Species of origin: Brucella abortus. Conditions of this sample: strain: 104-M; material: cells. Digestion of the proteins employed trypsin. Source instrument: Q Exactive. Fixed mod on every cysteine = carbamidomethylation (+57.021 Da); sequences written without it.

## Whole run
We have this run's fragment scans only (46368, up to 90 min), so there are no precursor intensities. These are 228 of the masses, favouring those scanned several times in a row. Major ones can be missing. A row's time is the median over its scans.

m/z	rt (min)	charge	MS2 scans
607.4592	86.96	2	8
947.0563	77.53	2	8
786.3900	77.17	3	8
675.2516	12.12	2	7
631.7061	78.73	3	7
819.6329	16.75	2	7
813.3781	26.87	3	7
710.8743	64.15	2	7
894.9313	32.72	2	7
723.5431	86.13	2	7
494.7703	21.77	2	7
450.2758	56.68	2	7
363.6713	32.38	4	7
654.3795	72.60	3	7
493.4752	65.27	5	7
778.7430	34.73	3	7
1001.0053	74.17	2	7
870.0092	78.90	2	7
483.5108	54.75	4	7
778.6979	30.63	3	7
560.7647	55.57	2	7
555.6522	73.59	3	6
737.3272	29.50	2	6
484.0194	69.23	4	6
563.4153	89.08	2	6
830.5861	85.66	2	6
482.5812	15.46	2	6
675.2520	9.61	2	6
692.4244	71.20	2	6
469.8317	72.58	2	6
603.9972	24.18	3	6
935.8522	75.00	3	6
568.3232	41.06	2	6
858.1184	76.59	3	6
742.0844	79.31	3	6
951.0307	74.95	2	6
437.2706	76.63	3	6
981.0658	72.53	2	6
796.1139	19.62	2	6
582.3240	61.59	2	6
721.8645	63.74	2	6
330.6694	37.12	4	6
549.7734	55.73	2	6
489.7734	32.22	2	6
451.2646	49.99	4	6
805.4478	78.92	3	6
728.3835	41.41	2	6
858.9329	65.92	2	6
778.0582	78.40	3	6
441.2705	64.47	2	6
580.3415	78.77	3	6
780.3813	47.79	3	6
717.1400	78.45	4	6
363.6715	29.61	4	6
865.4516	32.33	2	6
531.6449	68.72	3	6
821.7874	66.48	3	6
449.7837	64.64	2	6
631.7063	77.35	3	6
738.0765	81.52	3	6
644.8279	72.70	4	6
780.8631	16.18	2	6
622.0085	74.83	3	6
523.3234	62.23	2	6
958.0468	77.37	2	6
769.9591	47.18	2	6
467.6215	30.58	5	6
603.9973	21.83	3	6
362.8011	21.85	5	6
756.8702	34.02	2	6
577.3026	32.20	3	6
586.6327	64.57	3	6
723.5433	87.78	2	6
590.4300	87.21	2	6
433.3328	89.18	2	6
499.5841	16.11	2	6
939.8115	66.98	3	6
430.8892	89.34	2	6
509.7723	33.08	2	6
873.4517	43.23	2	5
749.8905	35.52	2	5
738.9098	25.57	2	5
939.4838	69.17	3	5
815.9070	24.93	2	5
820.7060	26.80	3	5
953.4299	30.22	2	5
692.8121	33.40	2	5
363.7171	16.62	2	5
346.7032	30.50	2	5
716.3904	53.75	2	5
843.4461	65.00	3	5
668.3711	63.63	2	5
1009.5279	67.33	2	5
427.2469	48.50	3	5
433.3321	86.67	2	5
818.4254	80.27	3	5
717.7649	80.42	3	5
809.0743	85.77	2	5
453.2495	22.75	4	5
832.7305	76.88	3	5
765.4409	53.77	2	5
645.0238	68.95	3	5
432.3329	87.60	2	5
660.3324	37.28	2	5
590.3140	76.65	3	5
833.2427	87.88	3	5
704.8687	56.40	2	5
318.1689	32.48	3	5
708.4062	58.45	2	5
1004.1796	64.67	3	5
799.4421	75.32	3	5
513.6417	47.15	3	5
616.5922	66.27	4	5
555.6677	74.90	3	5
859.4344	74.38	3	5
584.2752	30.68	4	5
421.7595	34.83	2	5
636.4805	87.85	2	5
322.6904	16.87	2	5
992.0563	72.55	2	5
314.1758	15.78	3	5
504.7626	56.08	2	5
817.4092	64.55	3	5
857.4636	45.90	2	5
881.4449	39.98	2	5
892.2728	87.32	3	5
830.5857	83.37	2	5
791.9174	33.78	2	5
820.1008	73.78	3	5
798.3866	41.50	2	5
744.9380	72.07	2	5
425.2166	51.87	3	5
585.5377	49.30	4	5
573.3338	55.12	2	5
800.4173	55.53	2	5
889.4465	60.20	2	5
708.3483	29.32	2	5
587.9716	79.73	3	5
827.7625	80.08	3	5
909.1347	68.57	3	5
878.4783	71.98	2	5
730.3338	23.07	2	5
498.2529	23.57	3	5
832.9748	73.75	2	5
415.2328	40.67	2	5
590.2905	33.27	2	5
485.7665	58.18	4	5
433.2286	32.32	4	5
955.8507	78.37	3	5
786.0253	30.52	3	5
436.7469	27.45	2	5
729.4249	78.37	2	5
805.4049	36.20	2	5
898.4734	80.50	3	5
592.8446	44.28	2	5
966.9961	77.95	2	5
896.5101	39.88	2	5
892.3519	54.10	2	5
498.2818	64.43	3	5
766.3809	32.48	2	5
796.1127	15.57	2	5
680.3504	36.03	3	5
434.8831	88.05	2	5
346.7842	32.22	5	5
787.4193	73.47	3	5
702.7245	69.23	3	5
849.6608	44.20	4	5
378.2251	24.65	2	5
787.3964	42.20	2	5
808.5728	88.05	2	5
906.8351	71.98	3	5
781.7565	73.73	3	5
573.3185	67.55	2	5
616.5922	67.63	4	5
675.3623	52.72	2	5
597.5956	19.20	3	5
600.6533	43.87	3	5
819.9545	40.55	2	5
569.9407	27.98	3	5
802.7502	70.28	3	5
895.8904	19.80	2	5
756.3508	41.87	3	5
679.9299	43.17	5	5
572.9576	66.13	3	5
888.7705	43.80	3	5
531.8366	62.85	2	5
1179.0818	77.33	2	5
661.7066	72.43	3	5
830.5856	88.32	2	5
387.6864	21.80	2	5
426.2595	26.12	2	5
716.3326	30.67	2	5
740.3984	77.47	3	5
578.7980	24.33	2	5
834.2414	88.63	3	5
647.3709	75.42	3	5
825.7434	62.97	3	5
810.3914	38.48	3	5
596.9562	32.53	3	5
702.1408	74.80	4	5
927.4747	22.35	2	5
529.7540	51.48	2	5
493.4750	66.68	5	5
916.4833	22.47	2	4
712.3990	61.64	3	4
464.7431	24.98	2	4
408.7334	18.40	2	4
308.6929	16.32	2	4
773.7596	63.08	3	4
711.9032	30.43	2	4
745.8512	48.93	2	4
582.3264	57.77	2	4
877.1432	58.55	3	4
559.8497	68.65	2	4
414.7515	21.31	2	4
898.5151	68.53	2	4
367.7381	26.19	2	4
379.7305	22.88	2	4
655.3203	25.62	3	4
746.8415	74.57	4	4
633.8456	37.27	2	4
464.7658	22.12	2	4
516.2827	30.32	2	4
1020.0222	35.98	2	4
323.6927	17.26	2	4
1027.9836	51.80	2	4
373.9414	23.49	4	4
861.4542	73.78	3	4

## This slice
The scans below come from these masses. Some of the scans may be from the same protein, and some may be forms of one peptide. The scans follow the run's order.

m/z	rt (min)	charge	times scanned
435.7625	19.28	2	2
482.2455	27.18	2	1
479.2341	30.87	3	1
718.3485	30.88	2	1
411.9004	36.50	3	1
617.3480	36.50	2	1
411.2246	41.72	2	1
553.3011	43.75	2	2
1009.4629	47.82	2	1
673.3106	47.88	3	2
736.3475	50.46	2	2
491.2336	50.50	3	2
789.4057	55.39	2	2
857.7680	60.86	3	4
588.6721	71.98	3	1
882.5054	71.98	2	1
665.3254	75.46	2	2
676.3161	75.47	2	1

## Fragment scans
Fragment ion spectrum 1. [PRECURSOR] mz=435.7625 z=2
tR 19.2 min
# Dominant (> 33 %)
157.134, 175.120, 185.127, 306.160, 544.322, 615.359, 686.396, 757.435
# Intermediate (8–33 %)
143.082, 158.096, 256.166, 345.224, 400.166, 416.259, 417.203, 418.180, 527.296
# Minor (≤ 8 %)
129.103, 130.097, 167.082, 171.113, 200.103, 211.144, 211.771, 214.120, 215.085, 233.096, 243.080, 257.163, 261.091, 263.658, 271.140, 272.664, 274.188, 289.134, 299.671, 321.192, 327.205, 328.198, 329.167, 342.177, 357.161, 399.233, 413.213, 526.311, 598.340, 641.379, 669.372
ID: LAAAQAAVR (confidence 99%)
From: Pyruvate, phosphate dikinase (ppdK, Q57EM2)
Annotation: 143.08: int AA, 157.13: a2, 171.11: int AV, 175.12: y1, 185.13: b2, 200.10: int AQ, 214.12: int AAA, 256.17: b3, 257.16: y2-NH3, 271.14: int AAQ, 272.66: y5²⁺, 274.19: y2, 299.67: y6-NH3²⁺, 327.21: b4, 328.20: y3-NH3, 342.18: int AAAQ, 345.22: y3, 399.23: y4-NH3, 416.26: y4, 527.30: y5-NH3, 544.32: y5, 615.36: y6, 669.37: y7-NH3, 686.40: y7, 757.44: y8

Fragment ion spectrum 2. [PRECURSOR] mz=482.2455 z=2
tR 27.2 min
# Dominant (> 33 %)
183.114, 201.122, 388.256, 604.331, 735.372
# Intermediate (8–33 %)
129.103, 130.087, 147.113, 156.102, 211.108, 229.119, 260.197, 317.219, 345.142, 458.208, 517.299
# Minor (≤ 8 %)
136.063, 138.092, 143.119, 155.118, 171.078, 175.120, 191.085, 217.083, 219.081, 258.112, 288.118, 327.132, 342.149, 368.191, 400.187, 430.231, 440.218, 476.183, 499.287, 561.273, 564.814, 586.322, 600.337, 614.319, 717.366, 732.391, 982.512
ID: EVMSEAGIK (confidence 99%)
From: Pyruvate, phosphate dikinase (ppdK, Q57EM2)
Annotation: 129.10: y1-H2O, 130.09: y1-NH3, 147.11: y1, 191.09: int MS-CO, 201.12: a2, 211.11: b2-H2O, 217.08: int SE, 219.08: int MS, 229.12: b2, 260.20: y2, 288.12: int SEA, 317.22: y3, 342.15: b3-H2O, 345.14: int SEAG, 368.19: y7²⁺, 388.26: y4, 499.29: y5-H2O, 517.30: y5, 586.32: y6-H2O, 604.33: y6, 717.37: y7-H2O, 735.37: y7

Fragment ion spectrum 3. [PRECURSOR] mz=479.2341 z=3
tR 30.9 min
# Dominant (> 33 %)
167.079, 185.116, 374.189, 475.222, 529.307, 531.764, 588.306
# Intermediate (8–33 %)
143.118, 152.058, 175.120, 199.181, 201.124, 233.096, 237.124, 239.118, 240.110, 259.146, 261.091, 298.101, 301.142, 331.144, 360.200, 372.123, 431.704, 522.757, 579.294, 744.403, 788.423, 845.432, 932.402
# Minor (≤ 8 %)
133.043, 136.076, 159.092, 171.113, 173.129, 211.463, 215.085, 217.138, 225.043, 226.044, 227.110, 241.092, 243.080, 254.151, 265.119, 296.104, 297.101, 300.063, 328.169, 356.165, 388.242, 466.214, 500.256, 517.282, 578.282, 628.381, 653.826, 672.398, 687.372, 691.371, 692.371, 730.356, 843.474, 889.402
ID: EMILSDTEEGRR (confidence 99%)
From: Pyruvate, phosphate dikinase (ppdK, Q57EM2)
Annotation: 173.13: int LS-CO, 175.12: y1, 201.12: int LS, 233.10: a2, 243.08: b2-H2O, 259.15: y4²⁺, 261.09: b2, 356.17: b3-H2O, 374.19: y6²⁺, 388.24: y3, 431.70: y7²⁺, 466.21: y8-H2O²⁺, 475.22: y8²⁺, 500.26: y4-NH3, 517.28: y4, 522.76: y9-H2O²⁺, 531.76: y9²⁺, 579.29: y10-H2O²⁺, 588.31: y10²⁺, 653.83: y11²⁺, 730.36: y6-NH3, 932.40: y8-NH3

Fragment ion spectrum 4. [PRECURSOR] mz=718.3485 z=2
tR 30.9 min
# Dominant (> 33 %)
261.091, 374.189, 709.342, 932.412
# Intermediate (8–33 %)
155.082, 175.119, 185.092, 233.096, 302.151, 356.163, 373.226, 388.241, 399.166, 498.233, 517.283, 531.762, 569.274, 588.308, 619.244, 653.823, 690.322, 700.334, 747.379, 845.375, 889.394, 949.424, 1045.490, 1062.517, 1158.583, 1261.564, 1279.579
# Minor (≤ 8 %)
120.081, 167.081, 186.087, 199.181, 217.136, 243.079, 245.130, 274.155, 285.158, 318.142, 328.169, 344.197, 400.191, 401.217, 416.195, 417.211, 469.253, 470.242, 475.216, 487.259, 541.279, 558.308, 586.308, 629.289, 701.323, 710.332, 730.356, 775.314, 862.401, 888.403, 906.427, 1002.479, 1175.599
The same neutral mass as scan 3, at another charge and at about the same time. Recurring here: scan 3's y1, y3, y4, y6²⁺, y8²⁺, y9²⁺, y10²⁺ and y11²⁺.
ID: EMILSDTEEGRR (confidence 99%)
From: Pyruvate, phosphate dikinase (ppdK, Q57EM2)
Annotation: 175.12: y1, 217.14: int MI-CO, 233.10: a2, 243.08: b2-H2O, 245.13: int MI, 261.09: b2, 356.16: b3-H2O, 374.19: y6²⁺, 388.24: y3, 469.25: b4-H2O, 475.22: y8²⁺, 487.26: b4, 517.28: y4, 531.76: y9²⁺, 588.31: y10²⁺, 629.29: y5-NH3, 653.82: y11²⁺, 709.34: prec-H2O²⁺, 730.36: y6-NH3, 747.38: y6, 845.38: y7-NH3, 862.40: y7, 932.41: y8-NH3, 949.42: y8, 1045.49: y9-NH3, 1062.52: y9, 1158.58: y10-NH3, 1175.60: y10, 1261.56: b11

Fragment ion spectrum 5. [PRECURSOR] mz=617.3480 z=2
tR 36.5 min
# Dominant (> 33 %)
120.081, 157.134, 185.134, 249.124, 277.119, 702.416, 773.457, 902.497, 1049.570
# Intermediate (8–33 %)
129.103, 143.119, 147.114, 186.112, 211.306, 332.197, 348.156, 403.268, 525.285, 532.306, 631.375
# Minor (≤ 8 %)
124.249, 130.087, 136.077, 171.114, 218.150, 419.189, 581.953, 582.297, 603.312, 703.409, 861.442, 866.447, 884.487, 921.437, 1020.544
ID: AIFEAAVEAGKK (confidence 99%)
From: Pyruvate, phosphate dikinase (ppdK, Q57EM2)
Annotation: 120.08: immonium F, 129.10: y1-H2O, 130.09: y1-NH3, 143.12: int AV-CO, 147.11: y1, 157.13: a2, 171.11: int AV, 249.12: int FE-CO, 277.12: int FE, 332.20: b3, 348.16: int FEA, 403.27: y4, 525.29: y10²⁺, 532.31: y5, 603.31: b6, 631.38: y6, 702.42: y7, 773.46: y8, 884.49: y9-H2O, 902.50: y9, 1049.57: y10

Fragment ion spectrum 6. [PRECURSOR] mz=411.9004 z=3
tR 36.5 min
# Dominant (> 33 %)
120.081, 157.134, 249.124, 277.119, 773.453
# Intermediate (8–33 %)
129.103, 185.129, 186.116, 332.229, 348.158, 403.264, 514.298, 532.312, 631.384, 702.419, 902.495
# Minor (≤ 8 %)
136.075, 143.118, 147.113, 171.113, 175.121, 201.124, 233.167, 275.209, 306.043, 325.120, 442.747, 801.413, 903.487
Same neutral mass as scan 5, at another charge and at about the same time. The peaks in common include scan 5's y1, y4, y5, y6, y7, y8 and y9.
ID: AIFEAAVEAGKK (confidence 99%)
From: Pyruvate, phosphate dikinase (ppdK, Q57EM2)
Annotation: 120.08: immonium F, 129.10: y1-H2O, 143.12: int AV-CO, 147.11: y1, 157.13: a2, 171.11: int AV, 185.13: b2, 249.12: int FE-CO, 275.21: y2, 277.12: int FE, 332.23: y3, 348.16: int FEA, 403.26: y4, 442.75: y9-H2O²⁺, 514.30: y5-H2O, 532.31: y5, 631.38: y6, 702.42: y7, 773.45: y8, 902.50: y9

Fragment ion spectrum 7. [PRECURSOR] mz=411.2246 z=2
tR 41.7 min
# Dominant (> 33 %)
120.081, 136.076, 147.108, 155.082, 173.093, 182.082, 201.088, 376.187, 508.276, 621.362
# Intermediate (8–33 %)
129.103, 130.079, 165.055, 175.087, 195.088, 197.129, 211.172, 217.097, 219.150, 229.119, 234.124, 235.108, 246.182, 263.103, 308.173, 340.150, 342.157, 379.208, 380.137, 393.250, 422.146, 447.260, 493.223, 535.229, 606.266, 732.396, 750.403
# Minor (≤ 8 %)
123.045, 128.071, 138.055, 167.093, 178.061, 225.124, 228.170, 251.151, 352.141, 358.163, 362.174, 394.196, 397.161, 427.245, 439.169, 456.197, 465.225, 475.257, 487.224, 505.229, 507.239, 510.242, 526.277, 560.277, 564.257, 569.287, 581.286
ID: AELDFVK (confidence 99%)
From: Pyruvate, phosphate dikinase (ppdK, Q57EM2)
Annotation: 120.08: immonium F, 129.10: y1-H2O, 173.09: a2, 201.09: b2, 228.17: y2-H2O, 246.18: y2, 340.15: int ELD-H2O, 358.16: int ELD, 362.17: int DFV, 376.19: int LDF, 393.25: y3, 475.26: int LDFV, 505.23: int ELDF, 508.28: y4, 621.36: y5, 732.40: y6-H2O, 750.40: y6

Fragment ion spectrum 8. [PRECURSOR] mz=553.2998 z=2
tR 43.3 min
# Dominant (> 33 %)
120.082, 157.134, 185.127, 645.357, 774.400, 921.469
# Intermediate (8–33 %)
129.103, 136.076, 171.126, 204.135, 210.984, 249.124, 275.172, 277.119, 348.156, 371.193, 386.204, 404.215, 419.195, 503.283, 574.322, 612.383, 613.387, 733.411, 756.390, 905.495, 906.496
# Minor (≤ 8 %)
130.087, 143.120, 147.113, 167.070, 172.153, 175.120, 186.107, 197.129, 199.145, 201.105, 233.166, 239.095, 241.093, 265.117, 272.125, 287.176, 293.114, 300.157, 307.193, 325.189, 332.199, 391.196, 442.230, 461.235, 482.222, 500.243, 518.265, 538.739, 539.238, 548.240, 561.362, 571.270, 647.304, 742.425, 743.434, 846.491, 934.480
Compared with scan 6, this peptide measures about 128.09 Da lighter. Shared peaks include that scan's b2 and y1. Moved by the same mass: scan 6's y3 to 204.14 (y2 here), y4 to 275.17 (y3 here), y5 to 404.22 (y4 here), y6 to 503.28 (y5 here), y7 to 574.32 (y6 here).
ID: AIFEAAVEAGK (confidence 99%)
From: Pyruvate, phosphate dikinase (ppdK, Q57EM2)
Annotation: 120.08: immonium F, 129.10: y1-H2O, 130.09: y1-NH3, 147.11: y1, 157.13: a2, 185.13: b2, 204.14: y2, 249.12: int FE-CO, 272.13: int EAA, 275.17: y3, 277.12: int FE, 300.16: int AVE, 332.20: b3, 348.16: int FEA, 371.19: int EAAV, 386.20: y4-H2O, 404.22: y4, 419.20: int FEAA, 503.28: y5, 574.32: y6, 645.36: y7, 756.39: y8-H2O, 774.40: y8, 921.47: y9

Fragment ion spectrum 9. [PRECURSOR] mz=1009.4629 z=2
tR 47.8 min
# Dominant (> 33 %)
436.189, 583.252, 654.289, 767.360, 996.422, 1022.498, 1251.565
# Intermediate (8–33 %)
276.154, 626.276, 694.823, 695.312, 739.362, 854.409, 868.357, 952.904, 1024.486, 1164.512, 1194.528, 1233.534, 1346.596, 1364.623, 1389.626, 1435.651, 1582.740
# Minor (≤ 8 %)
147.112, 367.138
ID: LGICGEHGGDPASIAFCEK (confidence 99%)
From: Pyruvate, phosphate dikinase (ppdK, Q57EM2)
Annotation: 147.11: y1, 276.15: y2, 367.14: int HGGD, 436.19: y3, 583.25: y4, 626.28: b13²⁺, 654.29: y5, 694.82: y13²⁺, 767.36: b7, 854.41: y7, 952.90: y18²⁺, 996.42: b10, 1022.50: y9, 1164.51: b12, 1194.53: y11, 1233.53: b13-H2O, 1251.57: b13, 1346.60: b14-H2O, 1364.62: b14, 1435.65: b15, 1582.74: b16

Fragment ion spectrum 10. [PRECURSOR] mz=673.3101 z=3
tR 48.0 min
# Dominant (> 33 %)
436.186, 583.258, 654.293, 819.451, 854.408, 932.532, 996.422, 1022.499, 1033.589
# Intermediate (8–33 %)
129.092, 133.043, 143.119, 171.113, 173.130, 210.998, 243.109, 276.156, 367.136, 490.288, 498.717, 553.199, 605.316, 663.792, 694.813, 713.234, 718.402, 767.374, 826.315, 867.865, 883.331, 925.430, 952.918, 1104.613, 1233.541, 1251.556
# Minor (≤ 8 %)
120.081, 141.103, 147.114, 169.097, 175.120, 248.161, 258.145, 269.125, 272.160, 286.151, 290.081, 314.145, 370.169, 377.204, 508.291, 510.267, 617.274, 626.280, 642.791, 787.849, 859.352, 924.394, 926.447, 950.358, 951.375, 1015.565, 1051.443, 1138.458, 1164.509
Same neutral mass as scan 9, at another charge and at about the same time. Shared peaks include that scan's y2, y3, y4, y5, y7, y9, y13²⁺ and y18²⁺.
ID: LGICGEHGGDPASIAFCEK (confidence 99%)
From: Pyruvate, phosphate dikinase (ppdK, Q57EM2)
Annotation: 120.08: immonium F, 133.04: immonium C(cam), 141.10: int PA-CO, 143.12: a2, 147.11: y1, 169.10: int PA, 171.11: b2, 258.15: y2-H2O, 272.16: int ASI, 276.16: y2, 290.08: int CE, 367.14: int HGGD, 436.19: y3, 498.72: b10²⁺, 583.26: y4, 617.27: b13-H2O²⁺, 626.28: b13²⁺, 654.29: y5, 694.81: y13²⁺, 767.37: y6, 787.85: y15²⁺, 854.41: y7, 859.35: y16-NH3²⁺, 867.87: y16²⁺, 924.39: y17²⁺, 952.92: y18²⁺, 996.42: b10, 1022.50: y9, 1164.51: b12, 1233.54: b13-H2O, 1251.56: b13
Probable second peptide in the scan: GANATLTIDLETK, 2+, precursor 673.86. Ions: 243.11: b3, 248.16: y2, 314.15: b4, 377.20: y3, 490.29: y4, 605.32: y5, 718.40: y6, 819.45: y7, 932.53: y8, 1104.61: y10

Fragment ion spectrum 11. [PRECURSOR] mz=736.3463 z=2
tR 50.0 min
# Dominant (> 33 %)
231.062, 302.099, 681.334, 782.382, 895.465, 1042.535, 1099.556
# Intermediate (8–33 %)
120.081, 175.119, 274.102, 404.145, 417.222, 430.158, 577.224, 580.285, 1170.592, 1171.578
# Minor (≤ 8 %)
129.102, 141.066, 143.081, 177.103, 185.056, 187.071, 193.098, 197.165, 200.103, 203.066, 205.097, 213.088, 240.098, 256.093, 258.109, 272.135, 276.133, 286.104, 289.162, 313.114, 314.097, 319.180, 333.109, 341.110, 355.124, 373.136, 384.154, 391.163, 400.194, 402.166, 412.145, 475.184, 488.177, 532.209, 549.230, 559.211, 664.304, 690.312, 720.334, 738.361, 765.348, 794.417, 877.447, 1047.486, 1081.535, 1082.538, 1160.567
ID: DDAAGFLTTYQNR (confidence 99%)
From: Pyruvate, phosphate dikinase (ppdK, Q57EM2)
Annotation: 120.08: immonium F, 143.08: int AA, 175.12: y1, 177.10: int GF-CO, 187.07: int DA, 200.10: int AAG, 203.07: a2, 205.10: int GF, 231.06: b2, 258.11: int DAA, 272.14: y2-NH3, 274.10: a3, 276.13: int AGF, 289.16: y2, 302.10: b3, 355.12: b4-H2O, 373.14: b4, 400.19: y3-NH3, 402.17: a5, 412.15: b5-H2O, 417.22: y3, 430.16: b5, 549.23: a6, 559.21: b6-H2O, 577.22: b6, 580.29: y4, 664.30: y5-NH3, 681.33: y5, 690.31: b7, 765.35: y6-NH3, 782.38: y6, 877.45: y7-H2O, 895.47: y7, 1042.54: y8, 1082.54: y9-NH3, 1099.56: y9, 1170.59: y10

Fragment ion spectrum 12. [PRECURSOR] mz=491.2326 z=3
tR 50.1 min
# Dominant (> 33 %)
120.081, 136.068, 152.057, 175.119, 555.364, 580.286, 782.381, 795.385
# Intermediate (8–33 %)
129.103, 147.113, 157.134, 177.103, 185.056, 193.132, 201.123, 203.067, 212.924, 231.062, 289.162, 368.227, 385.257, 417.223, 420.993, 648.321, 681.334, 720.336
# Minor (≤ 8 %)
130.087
The same neutral mass as scan 11, at another charge and at about the same time. Shared peaks include scan 11's b2, y1, y2, y3, y4, y5 and y6.
ID: DDAAGFLTTYQNR (confidence 99%)
From: Pyruvate, phosphate dikinase (ppdK, Q57EM2)
Annotation: 120.08: immonium F, 175.12: y1, 203.07: a2, 231.06: b2, 289.16: y2, 417.22: y3, 580.29: y4, 681.33: y5, 782.38: y6

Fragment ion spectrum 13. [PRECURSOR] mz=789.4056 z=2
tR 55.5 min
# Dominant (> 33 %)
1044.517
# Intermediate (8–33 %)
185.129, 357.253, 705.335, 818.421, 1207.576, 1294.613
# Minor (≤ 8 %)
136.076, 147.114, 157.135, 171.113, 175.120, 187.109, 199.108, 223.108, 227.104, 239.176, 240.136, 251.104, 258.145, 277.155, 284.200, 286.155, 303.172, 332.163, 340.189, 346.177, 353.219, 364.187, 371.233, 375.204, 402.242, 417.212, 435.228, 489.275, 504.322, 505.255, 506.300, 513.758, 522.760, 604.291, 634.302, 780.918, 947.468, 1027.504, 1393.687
ID: LAVSYPEIAEMQAR (confidence 99%)
From: Pyruvate, phosphate dikinase (ppdK, Q57EM2)
Annotation: 136.08: immonium Y, 157.14: a2, 171.11: int AV, 175.12: y1, 185.13: b2, 187.11: int VS, 199.11: int PE-CO, 223.11: int SY-CO, 227.10: int PE, 240.14: int AVS-H2O, 251.10: int SY, 258.15: int AVS, 284.20: b3, 340.19: int PEI, 353.22: b4-H2O, 371.23: b4, 505.26: y4, 513.76: y9-H2O²⁺, 522.76: y9²⁺, 604.29: y10²⁺, 634.30: y5, 705.34: y6, 818.42: y7, 947.47: y8, 1027.50: y9-NH3, 1044.52: y9, 1207.58: y10, 1294.61: y11, 1393.69: y12

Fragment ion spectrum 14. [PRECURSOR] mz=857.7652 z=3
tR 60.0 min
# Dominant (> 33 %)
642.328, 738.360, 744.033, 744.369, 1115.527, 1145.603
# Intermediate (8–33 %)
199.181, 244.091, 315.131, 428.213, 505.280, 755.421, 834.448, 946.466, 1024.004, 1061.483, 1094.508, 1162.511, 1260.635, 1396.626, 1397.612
ID: LLDPPLHEFLPHTDEEVDEVAR (confidence 60%)
From: Pyruvate, phosphate dikinase (ppdK, Q57EM2), if the peptide is right
Annotation: 199.18: a2, 946.47: y8, 1061.48: y9, 1115.53: y19²⁺, 1162.51: y10, 1396.63: y12

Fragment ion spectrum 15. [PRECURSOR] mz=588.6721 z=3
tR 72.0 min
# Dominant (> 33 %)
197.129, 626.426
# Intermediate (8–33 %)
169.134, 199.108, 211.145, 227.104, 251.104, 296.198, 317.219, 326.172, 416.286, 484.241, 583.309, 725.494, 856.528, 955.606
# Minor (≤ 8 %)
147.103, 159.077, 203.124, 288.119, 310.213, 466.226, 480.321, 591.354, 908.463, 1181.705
ID: TGEPVVPEVMVPLVGLK (confidence 99%)
From: Pyruvate, phosphate dikinase (ppdK, Q57EM2)
Annotation: 159.08: b2, 169.13: int PV-CO, 197.13: int PV, 199.11: int EP-CO, 211.15: int PL, 227.10: int EP, 288.12: b3, 296.20: int PVV, 310.21: int VPL, 317.22: y3, 326.17: int EPV, 416.29: y4, 466.23: b5-H2O, 480.32: int PLVGL, 484.24: b5, 583.31: b6, 591.35: y11²⁺, 626.43: y6, 725.49: y7, 856.53: y8, 908.46: b9, 955.61: y9, 1181.71: y11

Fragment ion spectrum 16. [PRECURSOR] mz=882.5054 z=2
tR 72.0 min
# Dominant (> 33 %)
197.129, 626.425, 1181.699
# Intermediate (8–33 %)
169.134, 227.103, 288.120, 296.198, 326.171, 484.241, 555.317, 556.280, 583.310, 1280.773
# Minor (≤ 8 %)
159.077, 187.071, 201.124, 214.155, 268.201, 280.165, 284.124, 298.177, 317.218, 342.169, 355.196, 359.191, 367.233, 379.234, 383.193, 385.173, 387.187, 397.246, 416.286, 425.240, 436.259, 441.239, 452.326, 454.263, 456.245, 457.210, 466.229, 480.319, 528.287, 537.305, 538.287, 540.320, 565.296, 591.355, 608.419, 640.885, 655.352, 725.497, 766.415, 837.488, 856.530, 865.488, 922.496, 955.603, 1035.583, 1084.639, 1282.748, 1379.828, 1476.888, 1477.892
Same neutral mass as scan 15, in a different charge state and at about the same time. Recurring here: scan 15's y3, y4, y6, y7, y8, y9, y11 and y11²⁺.
ID: TGEPVVPEVMVPLVGLK (confidence 99%)
From: Pyruvate, phosphate dikinase (ppdK, Q57EM2)
Annotation: 159.08: b2, 169.13: int PV-CO, 187.07: int GE, 197.13: int PV, 227.10: int EP, 284.12: int GEP, 288.12: b3, 296.20: int PVV, 317.22: y3, 326.17: int EPV, 367.23: int PLVG, 383.19: int GEPV, 385.17: b4, 416.29: y4, 425.24: int EPVV, 456.25: a5, 457.21: int PEVM, 466.23: b5-H2O, 480.32: int PLVGL, 484.24: b5, 555.32: a6, 556.28: int PEVMV, 565.30: b6-H2O, 583.31: b6, 591.36: y11²⁺, 626.43: y6, 640.89: y12²⁺, 725.50: y7, 856.53: y8, 955.60: y9, 1084.64: y10, 1181.70: y11, 1280.77: y12, 1379.83: y13, 1476.89: y14

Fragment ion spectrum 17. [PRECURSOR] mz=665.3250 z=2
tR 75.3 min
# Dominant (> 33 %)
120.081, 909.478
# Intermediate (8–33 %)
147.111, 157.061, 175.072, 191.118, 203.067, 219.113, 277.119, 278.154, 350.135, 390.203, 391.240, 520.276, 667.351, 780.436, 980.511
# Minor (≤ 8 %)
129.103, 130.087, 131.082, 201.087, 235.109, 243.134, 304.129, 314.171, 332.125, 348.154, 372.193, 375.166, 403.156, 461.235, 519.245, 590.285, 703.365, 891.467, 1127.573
ID: SDFAELFEIMK (confidence 99%)
From: Pyruvate, phosphate dikinase (ppdK, Q57EM2)
Annotation: 120.08: immonium F, 129.10: y1-H2O, 130.09: y1-NH3, 147.11: y1, 175.07: a2, 191.12: int FA-CO, 201.09: int AE, 203.07: b2, 219.11: int FA, 243.13: int EL, 277.12: int FE, 278.15: y2, 314.17: int AEL, 332.13: b3-H2O, 348.15: int FAE, 350.14: b3, 372.19: int ELF-H2O, 390.20: int ELF, 391.24: y3, 403.16: b4-H2O, 519.25: int ELFE, 520.28: y4, 667.35: y5, 780.44: y6, 891.47: y7-H2O, 909.48: y7, 980.51: y8, 1127.57: y9

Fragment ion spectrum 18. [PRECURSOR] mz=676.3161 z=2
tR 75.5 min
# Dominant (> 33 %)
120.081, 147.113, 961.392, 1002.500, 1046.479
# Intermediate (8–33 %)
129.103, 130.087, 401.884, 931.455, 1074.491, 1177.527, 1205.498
Against scan 17, the neutral mass is about 21.98 Da heavier. The peaks in common include that scan's y1. Shifted by that mass: that scan's y7 to 931.46, y8 to 1002.50.
ID: SDFAELFEIMK + a sodium ion in place of a proton (+21.982 Da) (site open) (confidence 90%)
From: Pyruvate, phosphate dikinase (ppdK, Q57EM2)
Annotation: 120.08: immonium F, 129.10: y1-H2O, 130.09: y1-NH3, 147.11: y1, 931.46: y7, 961.39: b8, 1002.50: y8, 1046.48: a9, 1074.49: b9, 1177.53: a10, 1205.50: b10

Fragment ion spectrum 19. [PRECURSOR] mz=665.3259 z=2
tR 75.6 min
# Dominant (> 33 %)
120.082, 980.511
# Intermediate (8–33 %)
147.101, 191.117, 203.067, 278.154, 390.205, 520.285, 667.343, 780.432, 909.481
Same precursor as scan 17 and at about the same time. Recurring here: scan 17's b2, y2, y4, y5, y6, y7 and y8.
ID: SDFAELFEIMK (confidence 99%)
From: Pyruvate, phosphate dikinase (ppdK, Q57EM2)
Annotation: 120.08: immonium F, 203.07: b2, 278.15: y2, 390.21: int ELF, 520.29: y4, 667.34: y5, 780.43: y6, 909.48: y7, 980.51: y8

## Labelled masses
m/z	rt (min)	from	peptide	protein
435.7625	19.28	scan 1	LAAAQAAVR	ppdK
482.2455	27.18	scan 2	EVMSEAGIK	ppdK
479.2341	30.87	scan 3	EMILSDTEEGRR	ppdK
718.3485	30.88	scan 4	EMILSDTEEGRR	ppdK
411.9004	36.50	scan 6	AIFEAAVEAGKK	ppdK
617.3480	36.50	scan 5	AIFEAAVEAGKK	ppdK
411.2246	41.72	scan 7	AELDFVK	ppdK
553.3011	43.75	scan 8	AIFEAAVEAGK	ppdK
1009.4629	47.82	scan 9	LGICGEHGGDPASIAFCEK	ppdK
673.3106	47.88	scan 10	LGICGEHGGDPASIAFCEK	ppdK
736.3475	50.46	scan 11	DDAAGFLTTYQNR	ppdK
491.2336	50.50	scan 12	DDAAGFLTTYQNR	ppdK
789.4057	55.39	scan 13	LAVSYPEIAEMQAR	ppdK
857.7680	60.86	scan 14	LLDPPLHEFLPHTDEEVDEVAR (uncertain)	ppdK, if the peptide is right
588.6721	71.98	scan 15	TGEPVVPEVMVPLVGLK	ppdK
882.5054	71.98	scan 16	TGEPVVPEVMVPLVGLK	ppdK
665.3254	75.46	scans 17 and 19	SDFAELFEIMK	ppdK
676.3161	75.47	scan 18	SDFAELFEIMK with a sodium ion in place of a proton (+21.982 Da) (unlocalised)	ppdK

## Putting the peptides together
- Scans 1, 2, 3, 4, 5, 6, 7, 8, 9, 10, 11, 12, 13, 15, 16, 17, 18 and 19: 11 peptides of Pyruvate, phosphate dikinase (ppdK, Q57EM2). These scans cover residues 590-601, 613-623, 682-731, 740-748, 793-805, 841-859 and 877-885 of its 887 residues. Scan 14 may belong here too.